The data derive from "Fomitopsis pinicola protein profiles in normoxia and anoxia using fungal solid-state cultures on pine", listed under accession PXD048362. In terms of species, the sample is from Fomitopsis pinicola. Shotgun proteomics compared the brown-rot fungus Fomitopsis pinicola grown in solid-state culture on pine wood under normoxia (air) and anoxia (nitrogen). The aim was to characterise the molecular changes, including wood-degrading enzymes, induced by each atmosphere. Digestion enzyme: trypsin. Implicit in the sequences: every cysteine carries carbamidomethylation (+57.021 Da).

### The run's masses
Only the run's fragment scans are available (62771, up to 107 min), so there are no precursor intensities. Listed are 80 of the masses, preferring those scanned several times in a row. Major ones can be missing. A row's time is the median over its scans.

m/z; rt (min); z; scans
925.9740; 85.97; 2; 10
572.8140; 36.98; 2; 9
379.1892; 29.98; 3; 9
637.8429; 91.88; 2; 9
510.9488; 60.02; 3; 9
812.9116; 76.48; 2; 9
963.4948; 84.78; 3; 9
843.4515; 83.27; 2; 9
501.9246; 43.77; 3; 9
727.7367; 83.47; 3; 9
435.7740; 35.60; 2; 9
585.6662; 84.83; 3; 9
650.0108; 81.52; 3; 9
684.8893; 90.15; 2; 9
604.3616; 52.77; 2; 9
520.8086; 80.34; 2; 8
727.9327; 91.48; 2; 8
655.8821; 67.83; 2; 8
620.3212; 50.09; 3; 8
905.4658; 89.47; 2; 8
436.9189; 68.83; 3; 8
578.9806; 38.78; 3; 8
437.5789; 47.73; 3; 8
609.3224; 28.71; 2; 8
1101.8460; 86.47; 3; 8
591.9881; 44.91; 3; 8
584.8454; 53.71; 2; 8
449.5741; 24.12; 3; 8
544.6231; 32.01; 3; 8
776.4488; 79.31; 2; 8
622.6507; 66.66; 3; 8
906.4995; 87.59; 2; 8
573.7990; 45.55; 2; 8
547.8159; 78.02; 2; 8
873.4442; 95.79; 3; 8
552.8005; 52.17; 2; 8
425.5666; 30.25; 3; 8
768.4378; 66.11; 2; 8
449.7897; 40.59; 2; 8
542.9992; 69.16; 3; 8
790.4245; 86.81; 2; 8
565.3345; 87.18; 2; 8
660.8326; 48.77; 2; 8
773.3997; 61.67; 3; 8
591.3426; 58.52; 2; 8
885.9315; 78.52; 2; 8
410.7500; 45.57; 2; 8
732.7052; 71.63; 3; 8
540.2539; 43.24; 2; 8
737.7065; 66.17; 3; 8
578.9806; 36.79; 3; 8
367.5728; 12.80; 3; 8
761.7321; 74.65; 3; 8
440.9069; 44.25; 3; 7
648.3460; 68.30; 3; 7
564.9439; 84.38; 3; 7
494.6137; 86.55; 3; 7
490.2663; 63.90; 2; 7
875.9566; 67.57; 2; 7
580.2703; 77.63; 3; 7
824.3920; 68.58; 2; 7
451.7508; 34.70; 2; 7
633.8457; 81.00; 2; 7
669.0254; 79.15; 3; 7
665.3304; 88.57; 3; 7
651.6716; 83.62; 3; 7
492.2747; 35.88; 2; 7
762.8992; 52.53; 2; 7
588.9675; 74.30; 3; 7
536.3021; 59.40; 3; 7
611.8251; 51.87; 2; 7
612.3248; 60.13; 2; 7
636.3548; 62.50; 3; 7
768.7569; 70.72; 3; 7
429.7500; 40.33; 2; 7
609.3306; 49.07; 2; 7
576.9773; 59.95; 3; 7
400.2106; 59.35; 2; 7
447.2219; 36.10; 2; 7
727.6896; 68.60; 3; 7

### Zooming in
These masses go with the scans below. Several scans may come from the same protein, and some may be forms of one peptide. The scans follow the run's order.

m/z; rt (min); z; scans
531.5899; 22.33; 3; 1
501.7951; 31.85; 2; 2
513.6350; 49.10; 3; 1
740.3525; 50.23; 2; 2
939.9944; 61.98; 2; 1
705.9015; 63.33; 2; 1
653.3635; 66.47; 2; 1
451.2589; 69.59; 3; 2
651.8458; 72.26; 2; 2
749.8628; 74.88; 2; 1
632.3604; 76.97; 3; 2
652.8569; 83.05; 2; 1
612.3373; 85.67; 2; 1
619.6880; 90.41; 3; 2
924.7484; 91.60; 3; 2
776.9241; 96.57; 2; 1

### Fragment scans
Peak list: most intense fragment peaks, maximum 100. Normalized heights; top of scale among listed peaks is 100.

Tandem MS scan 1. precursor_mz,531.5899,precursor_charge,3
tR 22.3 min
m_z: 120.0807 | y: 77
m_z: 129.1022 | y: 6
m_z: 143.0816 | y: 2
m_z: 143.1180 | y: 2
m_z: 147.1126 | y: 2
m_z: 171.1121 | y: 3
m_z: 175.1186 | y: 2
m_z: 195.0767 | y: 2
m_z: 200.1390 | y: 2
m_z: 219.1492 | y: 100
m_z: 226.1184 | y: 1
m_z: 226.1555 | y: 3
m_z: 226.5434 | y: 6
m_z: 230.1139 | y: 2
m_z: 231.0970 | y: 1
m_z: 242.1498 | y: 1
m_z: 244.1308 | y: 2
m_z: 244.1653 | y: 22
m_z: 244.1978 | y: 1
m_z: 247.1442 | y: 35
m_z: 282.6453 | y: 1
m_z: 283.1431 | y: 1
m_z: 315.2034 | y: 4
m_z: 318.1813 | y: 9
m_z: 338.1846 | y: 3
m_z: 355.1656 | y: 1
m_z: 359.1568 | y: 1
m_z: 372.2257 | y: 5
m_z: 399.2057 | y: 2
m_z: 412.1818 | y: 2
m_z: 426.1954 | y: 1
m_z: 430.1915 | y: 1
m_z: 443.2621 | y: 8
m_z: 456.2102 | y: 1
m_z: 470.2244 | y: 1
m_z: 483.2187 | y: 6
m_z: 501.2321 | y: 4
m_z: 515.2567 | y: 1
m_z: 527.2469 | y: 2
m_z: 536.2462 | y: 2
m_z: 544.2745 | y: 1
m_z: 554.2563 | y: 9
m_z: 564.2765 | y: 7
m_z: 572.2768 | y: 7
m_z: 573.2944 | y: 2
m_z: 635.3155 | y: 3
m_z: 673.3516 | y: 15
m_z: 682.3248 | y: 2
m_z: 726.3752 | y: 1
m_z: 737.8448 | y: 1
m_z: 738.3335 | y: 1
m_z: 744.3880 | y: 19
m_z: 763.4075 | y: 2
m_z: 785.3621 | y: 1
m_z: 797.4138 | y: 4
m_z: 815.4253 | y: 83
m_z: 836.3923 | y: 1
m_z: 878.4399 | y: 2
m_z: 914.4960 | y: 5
Fragment ions:
175.1186	y1 +R
338.1846	y2 +Y
564.2765	y4 +PE
282.6453	y4 2+
635.3155	y5 +A
763.4075	y6 +K
878.4399	y7 +D
682.3248	y11 2+
230.1139	b2 +TQ
359.1568	b3 +E
737.8448	y12-NH3 2+
Candidate sequences:
1. TQEQDLDKAPEYR | 90%
Source protein: Coatomer subunit beta (FOMPIDRAFT_1159068, S8FZ77, Fomitopsis schrenkii)
Probably co-isolated: FVAATEAGAPK/2 at m/z 531.28, with y1 147.1126, y2 244.1653, b2 247.1442, y3 315.2034, b3 318.1813, y4 372.2257, y5 443.2621, y7 673.3516, y8 744.3880, y9 815.4253, y10 914.4960

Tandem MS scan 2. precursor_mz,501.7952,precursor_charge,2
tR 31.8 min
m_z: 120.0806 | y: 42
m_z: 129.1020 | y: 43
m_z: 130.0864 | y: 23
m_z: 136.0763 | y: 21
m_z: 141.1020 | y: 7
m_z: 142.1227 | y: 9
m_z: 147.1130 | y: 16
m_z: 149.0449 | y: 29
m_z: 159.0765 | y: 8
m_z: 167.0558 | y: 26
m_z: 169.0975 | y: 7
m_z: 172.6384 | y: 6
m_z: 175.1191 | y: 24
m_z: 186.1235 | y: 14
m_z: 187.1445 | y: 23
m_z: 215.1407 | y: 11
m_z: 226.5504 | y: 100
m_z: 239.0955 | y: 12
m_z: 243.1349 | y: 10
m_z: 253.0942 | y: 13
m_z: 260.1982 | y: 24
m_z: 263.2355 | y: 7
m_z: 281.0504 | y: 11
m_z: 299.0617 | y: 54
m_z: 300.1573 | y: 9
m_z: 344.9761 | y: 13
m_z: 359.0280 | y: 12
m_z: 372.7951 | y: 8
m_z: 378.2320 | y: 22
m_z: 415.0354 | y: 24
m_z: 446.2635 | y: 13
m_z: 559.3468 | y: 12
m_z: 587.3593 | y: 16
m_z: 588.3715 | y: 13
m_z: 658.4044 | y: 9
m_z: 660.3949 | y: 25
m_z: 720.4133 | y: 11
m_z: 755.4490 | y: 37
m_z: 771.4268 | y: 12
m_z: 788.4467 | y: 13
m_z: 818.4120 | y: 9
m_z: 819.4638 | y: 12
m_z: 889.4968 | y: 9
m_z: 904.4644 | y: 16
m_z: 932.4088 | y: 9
Fragment ions:
147.1130	y1 +K
260.1982	y2 +I
446.2635	y4 +GE
559.3468	y5 +L
660.3949	y6 +T
788.4467	y7 +Q
889.4968	y8 +T
215.1407	b2 +LT
129.1020	y1-H2O
130.0864	y1-NH3
771.4268	y7-NH3
187.1445	a2
300.1573	internal LGE
Candidate sequences:
1. LTQTLGEIK | 99%
Source protein: Coatomer subunit beta (FOMPIDRAFT_1159068, S8FZ77, Fomitopsis schrenkii)

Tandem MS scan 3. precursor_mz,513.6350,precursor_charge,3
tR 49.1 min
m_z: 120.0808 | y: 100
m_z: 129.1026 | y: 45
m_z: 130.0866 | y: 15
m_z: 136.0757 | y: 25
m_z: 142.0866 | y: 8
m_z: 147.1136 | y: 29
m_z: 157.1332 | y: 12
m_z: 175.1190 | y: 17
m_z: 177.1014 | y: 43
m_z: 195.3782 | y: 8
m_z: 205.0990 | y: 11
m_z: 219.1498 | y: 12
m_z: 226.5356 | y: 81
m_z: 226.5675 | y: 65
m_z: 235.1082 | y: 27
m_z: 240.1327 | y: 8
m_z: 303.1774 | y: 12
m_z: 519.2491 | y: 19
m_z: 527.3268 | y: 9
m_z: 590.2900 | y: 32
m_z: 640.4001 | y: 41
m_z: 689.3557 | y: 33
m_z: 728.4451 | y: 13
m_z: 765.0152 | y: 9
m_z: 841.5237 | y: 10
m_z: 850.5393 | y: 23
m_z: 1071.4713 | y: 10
Fragment ions:
175.1190	y1 +R
303.1774	y2 +Q
519.2491	y4 +SE
590.2900	y5 +A
689.3557	y6 +V
640.4001	b6
850.5393	b8 +PI
Candidate sequences:
1. KVLGEIPIVASEQR | 99%
Source protein: Coatomer subunit beta (FOMPIDRAFT_1159068, S8FZ77, Fomitopsis schrenkii)

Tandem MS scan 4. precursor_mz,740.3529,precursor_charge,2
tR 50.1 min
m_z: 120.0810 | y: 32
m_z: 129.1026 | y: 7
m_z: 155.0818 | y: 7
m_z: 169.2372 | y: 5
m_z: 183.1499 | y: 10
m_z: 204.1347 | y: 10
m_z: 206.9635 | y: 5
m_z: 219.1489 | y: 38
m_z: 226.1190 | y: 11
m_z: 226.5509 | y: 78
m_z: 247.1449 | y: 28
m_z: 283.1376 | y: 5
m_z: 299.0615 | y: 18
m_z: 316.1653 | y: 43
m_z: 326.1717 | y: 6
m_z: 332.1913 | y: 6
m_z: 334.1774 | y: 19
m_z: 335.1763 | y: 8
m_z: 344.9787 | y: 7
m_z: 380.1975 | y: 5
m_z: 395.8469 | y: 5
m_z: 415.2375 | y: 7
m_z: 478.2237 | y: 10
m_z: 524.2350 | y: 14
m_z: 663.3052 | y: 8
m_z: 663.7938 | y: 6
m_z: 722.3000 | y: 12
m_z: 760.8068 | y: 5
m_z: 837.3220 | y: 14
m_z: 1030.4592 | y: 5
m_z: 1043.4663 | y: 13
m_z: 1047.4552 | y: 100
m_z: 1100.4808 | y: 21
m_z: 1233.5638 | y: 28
Fragment ions:
478.2237	y4
722.3000	y6 +ED
837.3220	y7 +D
1047.4552	y9 +PI
524.2350	y9 2+
1233.5638	y11 +SV
247.1449	b2 +FV
334.1774	b3 +S
316.1653	b3-H2O
415.2375	b4-H2O
219.1489	a2
326.1717	internal PID
120.0810	immonium F
Candidate sequences:
1. FVSVPIDEDSSER | 99%
Source protein: Coatomer subunit beta (FOMPIDRAFT_1159068, S8FZ77, Fomitopsis schrenkii)

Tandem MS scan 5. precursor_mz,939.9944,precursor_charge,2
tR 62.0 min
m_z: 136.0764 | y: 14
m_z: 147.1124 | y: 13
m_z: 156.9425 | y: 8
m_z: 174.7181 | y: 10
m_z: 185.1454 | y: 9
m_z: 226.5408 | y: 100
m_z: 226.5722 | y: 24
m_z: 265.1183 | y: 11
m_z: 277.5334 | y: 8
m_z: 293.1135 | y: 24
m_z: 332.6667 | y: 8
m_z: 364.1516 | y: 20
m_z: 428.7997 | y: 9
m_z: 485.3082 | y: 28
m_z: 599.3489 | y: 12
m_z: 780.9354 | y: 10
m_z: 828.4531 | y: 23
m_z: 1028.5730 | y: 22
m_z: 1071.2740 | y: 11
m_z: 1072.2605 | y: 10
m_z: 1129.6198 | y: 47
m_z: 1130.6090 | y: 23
Fragment ions:
147.1124	y1 +K
485.3082	y5
599.3489	y6 +N
828.4531	y8 +TQ
1028.5730	y10 +SL
1129.6198	y11 +T
293.1135	b2 +YE
364.1516	b3 +A
265.1183	a2
136.0764	immonium Y
Candidate sequences:
1. YEAATTLTSLTQNPAAVK | 90%
Source protein: Coatomer subunit beta (FOMPIDRAFT_1159068, S8FZ77, Fomitopsis schrenkii)

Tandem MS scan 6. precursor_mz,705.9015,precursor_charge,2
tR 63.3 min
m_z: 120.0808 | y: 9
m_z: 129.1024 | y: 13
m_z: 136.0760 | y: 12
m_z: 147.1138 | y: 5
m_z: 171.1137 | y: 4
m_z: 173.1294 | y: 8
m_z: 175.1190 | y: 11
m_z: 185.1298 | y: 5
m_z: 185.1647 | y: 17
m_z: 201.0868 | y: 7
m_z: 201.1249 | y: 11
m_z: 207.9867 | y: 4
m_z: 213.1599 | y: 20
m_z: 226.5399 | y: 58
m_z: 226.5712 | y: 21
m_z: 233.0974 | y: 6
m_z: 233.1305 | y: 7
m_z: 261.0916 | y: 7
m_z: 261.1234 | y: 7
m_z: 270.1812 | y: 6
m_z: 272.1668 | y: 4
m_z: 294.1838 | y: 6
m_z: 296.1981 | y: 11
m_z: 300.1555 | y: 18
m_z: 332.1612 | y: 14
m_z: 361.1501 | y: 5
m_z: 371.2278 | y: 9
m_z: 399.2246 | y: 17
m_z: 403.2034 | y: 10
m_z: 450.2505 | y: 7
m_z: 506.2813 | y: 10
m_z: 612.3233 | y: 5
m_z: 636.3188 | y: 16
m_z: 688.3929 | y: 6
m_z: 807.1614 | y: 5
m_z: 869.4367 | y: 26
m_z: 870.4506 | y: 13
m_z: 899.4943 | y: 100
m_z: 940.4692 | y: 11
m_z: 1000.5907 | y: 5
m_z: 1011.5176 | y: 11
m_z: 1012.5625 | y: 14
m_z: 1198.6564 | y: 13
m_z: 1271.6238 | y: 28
Fragment ions:
175.1190	y1 +R
899.4943	y8
450.2505	y8 2+
213.1599	b2 +VL
270.1812	b3 +G
399.2246	b4 +E
185.1647	a2
371.2278	a4
300.1555	internal LGE
Candidate sequences:
1. VLGEIPIVASEQR | 90%
Source protein: Coatomer subunit beta (FOMPIDRAFT_1159068, S8FZ77, Fomitopsis schrenkii)
Probably co-isolated: LSLAEMVVPYAAPEHPHPR/3 at m/z 705.37, with b2 201.1249, y4 506.2813, y7 869.4367, y8 940.4692, y9 1011.5176, y11 1271.6238

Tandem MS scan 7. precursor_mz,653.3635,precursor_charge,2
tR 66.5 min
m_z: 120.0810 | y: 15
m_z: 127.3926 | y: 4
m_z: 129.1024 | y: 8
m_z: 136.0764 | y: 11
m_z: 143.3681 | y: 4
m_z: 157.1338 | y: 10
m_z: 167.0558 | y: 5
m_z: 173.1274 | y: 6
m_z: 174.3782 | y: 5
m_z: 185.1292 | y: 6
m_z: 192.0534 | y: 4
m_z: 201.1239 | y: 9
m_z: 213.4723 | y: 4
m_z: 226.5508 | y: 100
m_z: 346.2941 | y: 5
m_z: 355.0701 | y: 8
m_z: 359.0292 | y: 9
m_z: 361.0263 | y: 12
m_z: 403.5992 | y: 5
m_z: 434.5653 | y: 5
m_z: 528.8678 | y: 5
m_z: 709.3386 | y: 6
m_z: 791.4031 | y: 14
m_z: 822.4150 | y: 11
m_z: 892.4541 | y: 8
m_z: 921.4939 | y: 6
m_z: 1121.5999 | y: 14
Fragment ions:
709.3386	y6
822.4150	y7 +L
921.4939	y8 +V
1121.5999	y10 +SI
185.1292	b2 +AI
157.1338	a2
Candidate sequences:
1. AISIVLNMTTSR | 90%
Source protein: Coatomer subunit beta (FOMPIDRAFT_1159068, S8FZ77, Fomitopsis schrenkii)

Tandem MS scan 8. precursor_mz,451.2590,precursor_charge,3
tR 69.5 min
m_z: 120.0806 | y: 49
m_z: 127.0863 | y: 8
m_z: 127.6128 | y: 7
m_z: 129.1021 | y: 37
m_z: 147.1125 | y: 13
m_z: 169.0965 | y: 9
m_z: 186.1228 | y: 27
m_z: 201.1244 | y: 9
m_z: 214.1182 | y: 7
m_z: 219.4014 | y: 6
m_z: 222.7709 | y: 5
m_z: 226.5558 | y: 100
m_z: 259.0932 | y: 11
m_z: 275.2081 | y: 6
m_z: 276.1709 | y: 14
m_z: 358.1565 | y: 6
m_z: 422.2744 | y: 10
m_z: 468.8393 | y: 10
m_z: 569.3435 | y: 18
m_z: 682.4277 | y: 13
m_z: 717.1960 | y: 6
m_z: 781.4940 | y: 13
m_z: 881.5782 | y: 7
Fragment ions:
147.1125	y1 +K
275.2081	y2 +K
422.2744	y3 +F
569.3435	y4 +F
682.4277	y5 +L
781.4940	y6 +V
214.1182	b2 +NV
129.1021	y1-H2O
186.1228	a2
259.0932	internal EE
276.1709	internal FK
120.0806	immonium F
Candidate sequences:
1. NVEEVVLFFKK | 99%
Source protein: Coatomer subunit beta (FOMPIDRAFT_1159068, S8FZ77, Fomitopsis schrenkii)

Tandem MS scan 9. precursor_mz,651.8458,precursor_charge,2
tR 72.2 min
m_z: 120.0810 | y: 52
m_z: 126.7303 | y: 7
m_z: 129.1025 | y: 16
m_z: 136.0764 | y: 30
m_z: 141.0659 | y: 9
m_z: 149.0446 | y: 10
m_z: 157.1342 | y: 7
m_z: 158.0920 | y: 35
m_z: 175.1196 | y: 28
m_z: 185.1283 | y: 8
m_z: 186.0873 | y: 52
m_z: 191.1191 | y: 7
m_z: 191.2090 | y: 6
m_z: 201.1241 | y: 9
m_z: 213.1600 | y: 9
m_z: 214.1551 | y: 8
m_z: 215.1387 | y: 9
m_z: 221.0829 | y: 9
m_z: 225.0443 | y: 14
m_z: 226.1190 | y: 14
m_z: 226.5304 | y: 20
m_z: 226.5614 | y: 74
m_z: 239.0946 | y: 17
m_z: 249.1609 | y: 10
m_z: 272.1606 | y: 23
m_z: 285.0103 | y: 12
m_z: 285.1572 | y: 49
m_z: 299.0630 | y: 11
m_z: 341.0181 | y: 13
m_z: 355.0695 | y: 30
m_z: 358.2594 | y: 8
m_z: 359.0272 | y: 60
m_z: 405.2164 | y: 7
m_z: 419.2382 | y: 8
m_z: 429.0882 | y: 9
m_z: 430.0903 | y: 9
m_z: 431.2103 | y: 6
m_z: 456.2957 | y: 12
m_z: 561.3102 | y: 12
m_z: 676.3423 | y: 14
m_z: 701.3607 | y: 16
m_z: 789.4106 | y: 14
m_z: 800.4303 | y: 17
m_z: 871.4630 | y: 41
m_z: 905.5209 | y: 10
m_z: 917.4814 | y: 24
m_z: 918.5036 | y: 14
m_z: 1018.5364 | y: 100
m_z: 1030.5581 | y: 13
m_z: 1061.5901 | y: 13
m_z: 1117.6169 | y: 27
Fragment ions:
175.1196	y1 +R
701.3607	y5
800.4303	y6 +V
871.4630	y7 +A
1018.5364	y8 +F
1117.6169	y9 +V
186.0873	b2 +NA
285.1572	b3 +V
158.0920	a2
201.1241	internal SI
120.0810	immonium F
136.0764	immonium Y
Candidate sequences:
1. NAVFAVYSIYR | 99%
Source protein: Coatomer subunit beta (FOMPIDRAFT_1159068, S8FZ77, Fomitopsis schrenkii)
Probably co-isolated: SAIIQIDAAPFR/2 at m/z 651.36, with b3 272.1606, y3 419.2382, y6 676.3423, y8 917.4814

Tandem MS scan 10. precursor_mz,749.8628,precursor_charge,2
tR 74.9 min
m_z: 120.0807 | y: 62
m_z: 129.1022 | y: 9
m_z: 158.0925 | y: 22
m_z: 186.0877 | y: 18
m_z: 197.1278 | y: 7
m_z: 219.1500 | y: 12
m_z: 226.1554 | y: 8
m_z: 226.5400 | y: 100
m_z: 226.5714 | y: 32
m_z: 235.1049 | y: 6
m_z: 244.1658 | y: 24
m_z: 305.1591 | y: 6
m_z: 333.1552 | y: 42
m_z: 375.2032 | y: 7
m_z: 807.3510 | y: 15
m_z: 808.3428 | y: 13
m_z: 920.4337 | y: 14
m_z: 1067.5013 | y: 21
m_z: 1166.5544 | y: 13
Fragment ions:
244.1658	y2 +PK
375.2032	y3 +M
807.3510	y7
920.4337	y8 +L
1067.5013	y9 +F
186.0877	b2 +NA
333.1552	b3 +F
129.1022	y1-H2O
226.1554	y2-H2O
158.0925	a2
305.1591	a3
120.0807	immonium F
Candidate sequences:
1. NAFVFLSNCAMPK | 95%
Source protein: Coatomer subunit beta (FOMPIDRAFT_1159068, S8FZ77, Fomitopsis schrenkii)

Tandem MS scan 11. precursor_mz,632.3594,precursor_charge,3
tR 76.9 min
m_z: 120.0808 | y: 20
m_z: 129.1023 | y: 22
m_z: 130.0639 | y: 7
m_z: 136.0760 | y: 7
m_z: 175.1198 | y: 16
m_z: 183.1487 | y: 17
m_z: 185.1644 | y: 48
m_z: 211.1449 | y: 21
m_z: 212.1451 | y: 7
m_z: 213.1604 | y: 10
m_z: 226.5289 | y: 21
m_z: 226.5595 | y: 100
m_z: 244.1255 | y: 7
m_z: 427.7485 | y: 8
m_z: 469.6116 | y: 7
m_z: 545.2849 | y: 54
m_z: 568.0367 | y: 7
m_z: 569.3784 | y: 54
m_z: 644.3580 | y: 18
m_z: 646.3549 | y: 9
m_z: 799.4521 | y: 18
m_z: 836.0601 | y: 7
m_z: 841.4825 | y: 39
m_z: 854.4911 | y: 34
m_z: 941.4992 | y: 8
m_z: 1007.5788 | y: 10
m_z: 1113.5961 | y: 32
Fragment ions:
175.1198	y1 +R
545.2849	y4 +PLC
644.3580	y5 +V
854.4911	y7 +PL
427.7485	y7 2+
799.4521	b7
Candidate sequences:
1. ITKDVELLEPLVPLCR | 90%
Source protein: Coatomer subunit beta (FOMPIDRAFT_1159068, S8FZ77, Fomitopsis schrenkii)

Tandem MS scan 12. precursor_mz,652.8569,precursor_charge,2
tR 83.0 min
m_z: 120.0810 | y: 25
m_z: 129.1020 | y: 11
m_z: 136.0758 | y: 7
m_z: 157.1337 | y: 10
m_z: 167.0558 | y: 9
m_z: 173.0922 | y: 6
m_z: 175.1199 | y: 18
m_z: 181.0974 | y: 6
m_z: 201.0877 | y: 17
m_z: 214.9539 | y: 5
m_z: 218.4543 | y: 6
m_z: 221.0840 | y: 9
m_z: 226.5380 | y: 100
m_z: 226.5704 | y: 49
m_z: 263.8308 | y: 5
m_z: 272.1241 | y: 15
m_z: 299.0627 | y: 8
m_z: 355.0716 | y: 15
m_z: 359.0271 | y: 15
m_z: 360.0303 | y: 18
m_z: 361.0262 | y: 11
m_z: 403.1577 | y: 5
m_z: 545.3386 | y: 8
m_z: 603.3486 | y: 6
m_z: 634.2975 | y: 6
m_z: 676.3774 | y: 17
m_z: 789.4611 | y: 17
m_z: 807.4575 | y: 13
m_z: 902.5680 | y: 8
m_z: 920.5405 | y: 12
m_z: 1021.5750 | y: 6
Fragment ions:
175.1199	y1 +R
545.3386	y5
676.3774	y6 +M
789.4611	y7 +I
201.0877	b2 +AE
272.1241	b3 +A
403.1577	b4 +M
173.0922	a2
Candidate sequences:
1. AEAMLIMASVIR | 99%
Source protein: Coatomer subunit beta (FOMPIDRAFT_1159068, S8FZ77, Fomitopsis schrenkii)

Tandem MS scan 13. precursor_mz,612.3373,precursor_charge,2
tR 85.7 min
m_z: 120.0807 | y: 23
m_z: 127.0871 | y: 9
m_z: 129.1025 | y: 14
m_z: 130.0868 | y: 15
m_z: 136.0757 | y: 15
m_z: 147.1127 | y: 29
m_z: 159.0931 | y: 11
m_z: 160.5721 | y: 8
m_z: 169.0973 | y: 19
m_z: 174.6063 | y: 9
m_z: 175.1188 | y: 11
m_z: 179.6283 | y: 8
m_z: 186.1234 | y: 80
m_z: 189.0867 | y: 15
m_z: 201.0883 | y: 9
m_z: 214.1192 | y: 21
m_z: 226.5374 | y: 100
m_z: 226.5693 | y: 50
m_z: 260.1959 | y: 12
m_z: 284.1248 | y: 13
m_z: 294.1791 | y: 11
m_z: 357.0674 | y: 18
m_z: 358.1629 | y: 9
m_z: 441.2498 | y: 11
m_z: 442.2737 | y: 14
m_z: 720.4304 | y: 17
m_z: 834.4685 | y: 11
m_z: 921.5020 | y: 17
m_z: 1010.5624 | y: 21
Compared with scan 8, this peptide measures about 128.10 Da lighter. The peaks in common include scan 8's b2 and y1. Shifted by that mass: scan 8's y3 to 294.1791 (y2 here), y4 to 441.2498 (y3 here).
Fragment ions:
147.1127	y1 +K
294.1791	y2 +F
441.2498	y3 +F
1010.5624	y8
214.1192	b2 +NV
129.1025	y1-H2O
130.0868	y1-NH3
186.1234	a2
358.1629	internal VEE
120.0807	immonium F
Candidate sequences:
1. NVEEVVLFFK | 90%
Source protein: Coatomer subunit beta (FOMPIDRAFT_1159068, S8FZ77, Fomitopsis schrenkii)

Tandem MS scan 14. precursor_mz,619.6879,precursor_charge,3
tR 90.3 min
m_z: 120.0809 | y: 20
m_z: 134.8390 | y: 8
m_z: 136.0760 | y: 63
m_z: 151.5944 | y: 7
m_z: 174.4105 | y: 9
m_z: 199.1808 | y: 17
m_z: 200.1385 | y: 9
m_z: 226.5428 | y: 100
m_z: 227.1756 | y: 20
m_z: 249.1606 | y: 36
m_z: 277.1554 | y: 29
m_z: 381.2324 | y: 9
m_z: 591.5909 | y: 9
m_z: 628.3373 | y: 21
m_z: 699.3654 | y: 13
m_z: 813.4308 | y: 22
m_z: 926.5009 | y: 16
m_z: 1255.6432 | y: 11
Fragment ions:
628.3373	y6
699.3654	y7 +A
813.4308	y8 +N
926.5009	y9 +L
1255.6432	y12 +SEL
277.1554	b2 +YI
249.1606	a2
199.1808	internal II-CO
227.1756	internal II
136.0760	immonium Y
Candidate sequences:
1. YIILVSELLNASSHAVK | 90%
Source protein: Coatomer subunit beta (FOMPIDRAFT_1159068, S8FZ77, Fomitopsis schrenkii)

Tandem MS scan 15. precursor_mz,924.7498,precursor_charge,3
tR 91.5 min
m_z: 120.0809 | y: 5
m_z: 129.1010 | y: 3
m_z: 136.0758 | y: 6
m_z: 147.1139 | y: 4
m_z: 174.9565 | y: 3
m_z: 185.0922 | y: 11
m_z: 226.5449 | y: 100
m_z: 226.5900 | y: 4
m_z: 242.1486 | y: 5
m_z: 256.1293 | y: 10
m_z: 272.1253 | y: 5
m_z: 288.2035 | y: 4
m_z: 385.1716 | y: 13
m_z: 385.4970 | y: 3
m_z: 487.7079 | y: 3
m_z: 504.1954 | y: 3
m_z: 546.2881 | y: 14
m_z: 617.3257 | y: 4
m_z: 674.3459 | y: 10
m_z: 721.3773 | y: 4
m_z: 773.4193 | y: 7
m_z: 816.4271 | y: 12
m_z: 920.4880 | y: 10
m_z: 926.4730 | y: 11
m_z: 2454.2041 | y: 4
Fragment ions:
288.2035	y2 +LR
816.4271	y7
185.0922	b2 +(+42.01)-AA
256.1293	b3 +A
385.1716	b4 +E
272.1253	internal AAE
120.0809	immonium F
136.0758	immonium Y
Candidate sequences:
1. (+42.01)-AAAEAPCYTVVFDDSSETPSTQDLR | 60%
2. other | 40%
Source protein: Coatomer subunit beta (FOMPIDRAFT_1159068, S8FZ77, Fomitopsis schrenkii), if the peptide is right

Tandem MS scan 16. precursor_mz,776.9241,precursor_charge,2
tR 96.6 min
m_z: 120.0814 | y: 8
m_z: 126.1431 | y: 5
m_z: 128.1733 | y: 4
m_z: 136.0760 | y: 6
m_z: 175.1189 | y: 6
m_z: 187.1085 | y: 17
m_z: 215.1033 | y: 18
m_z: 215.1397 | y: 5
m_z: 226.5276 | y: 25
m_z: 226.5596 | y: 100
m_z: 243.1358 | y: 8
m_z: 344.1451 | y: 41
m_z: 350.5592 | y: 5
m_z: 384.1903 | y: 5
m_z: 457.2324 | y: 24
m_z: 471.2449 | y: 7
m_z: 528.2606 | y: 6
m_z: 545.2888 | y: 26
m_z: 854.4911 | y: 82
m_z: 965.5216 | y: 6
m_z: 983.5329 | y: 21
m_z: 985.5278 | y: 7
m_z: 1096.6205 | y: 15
Compared with scan 11, this peptide measures about 342.22 Da lighter. The peaks in common include scan 11's y1, y4 and y7. Moved by the same mass: that scan's b7 to 457.2324 (b4 here).
Fragment ions:
175.1189	y1 +R
545.2888	y4 +PLC
854.4911	y7 +PLV
983.5329	y8 +E
1096.6205	y9 +L
215.1033	b2 +DV
344.1451	b3 +E
457.2324	b4 +L
528.2606	y4-NH3
965.5216	y8-H2O
187.1085	a2
215.1397	internal EL-CO
243.1358	internal EL
Candidate sequences:
1. DVELLEPLVPLCR | 99%
Source protein: Coatomer subunit beta (FOMPIDRAFT_1159068, S8FZ77, Fomitopsis schrenkii)

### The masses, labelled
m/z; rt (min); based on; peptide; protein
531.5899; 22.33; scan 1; TQEQDLDKAPEYR; Coatomer subunit beta (S8FZ77)
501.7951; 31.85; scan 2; LTQTLGEIK; Coatomer subunit beta (S8FZ77)
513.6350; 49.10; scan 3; KVLGEIPIVASEQR; Coatomer subunit beta (S8FZ77)
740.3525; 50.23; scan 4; FVSVPIDEDSSER; Coatomer subunit beta (S8FZ77)
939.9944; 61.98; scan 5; YEAATTLTSLTQNPAAVK; Coatomer subunit beta (S8FZ77)
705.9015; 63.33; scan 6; VLGEIPIVASEQR; Coatomer subunit beta (S8FZ77)
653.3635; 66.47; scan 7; AISIVLNMTTSR; Coatomer subunit beta (S8FZ77)
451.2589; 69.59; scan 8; NVEEVVLFFKK; Coatomer subunit beta (S8FZ77)
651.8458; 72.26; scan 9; NAVFAVYSIYR; Coatomer subunit beta (S8FZ77)
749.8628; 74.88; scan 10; NAFVFLSNCAMPK; Coatomer subunit beta (S8FZ77)
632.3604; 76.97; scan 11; ITKDVELLEPLVPLCR; Coatomer subunit beta (S8FZ77)
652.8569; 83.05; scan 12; AEAMLIMASVIR; Coatomer subunit beta (S8FZ77)
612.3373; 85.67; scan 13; NVEEVVLFFK; Coatomer subunit beta (S8FZ77)
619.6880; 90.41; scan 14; YIILVSELLNASSHAVK; Coatomer subunit beta (S8FZ77)
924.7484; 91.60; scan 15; (+42.01)-AAAEAPCYTVVFDDSSETPSTQDLR (uncertain); Coatomer subunit beta (S8FZ77), if the peptide is right
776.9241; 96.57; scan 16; DVELLEPLVPLCR; Coatomer subunit beta (S8FZ77)

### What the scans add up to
- Scans 1, 2, 3, 4, 5, 6, 7, 8, 9, 10, 11, 12, 13, 14 and 16: 15 peptides of Coatomer subunit beta (FOMPIDRAFT_1159068, S8FZ77, Fomitopsis schrenkii). These scans cover residues 126-141, 154-164, 192-204, 245-279, 338-360, 365-377, 439-447, 478-491, 592-603 and 609-621 of its 954 residues. Scan 15 may belong here too.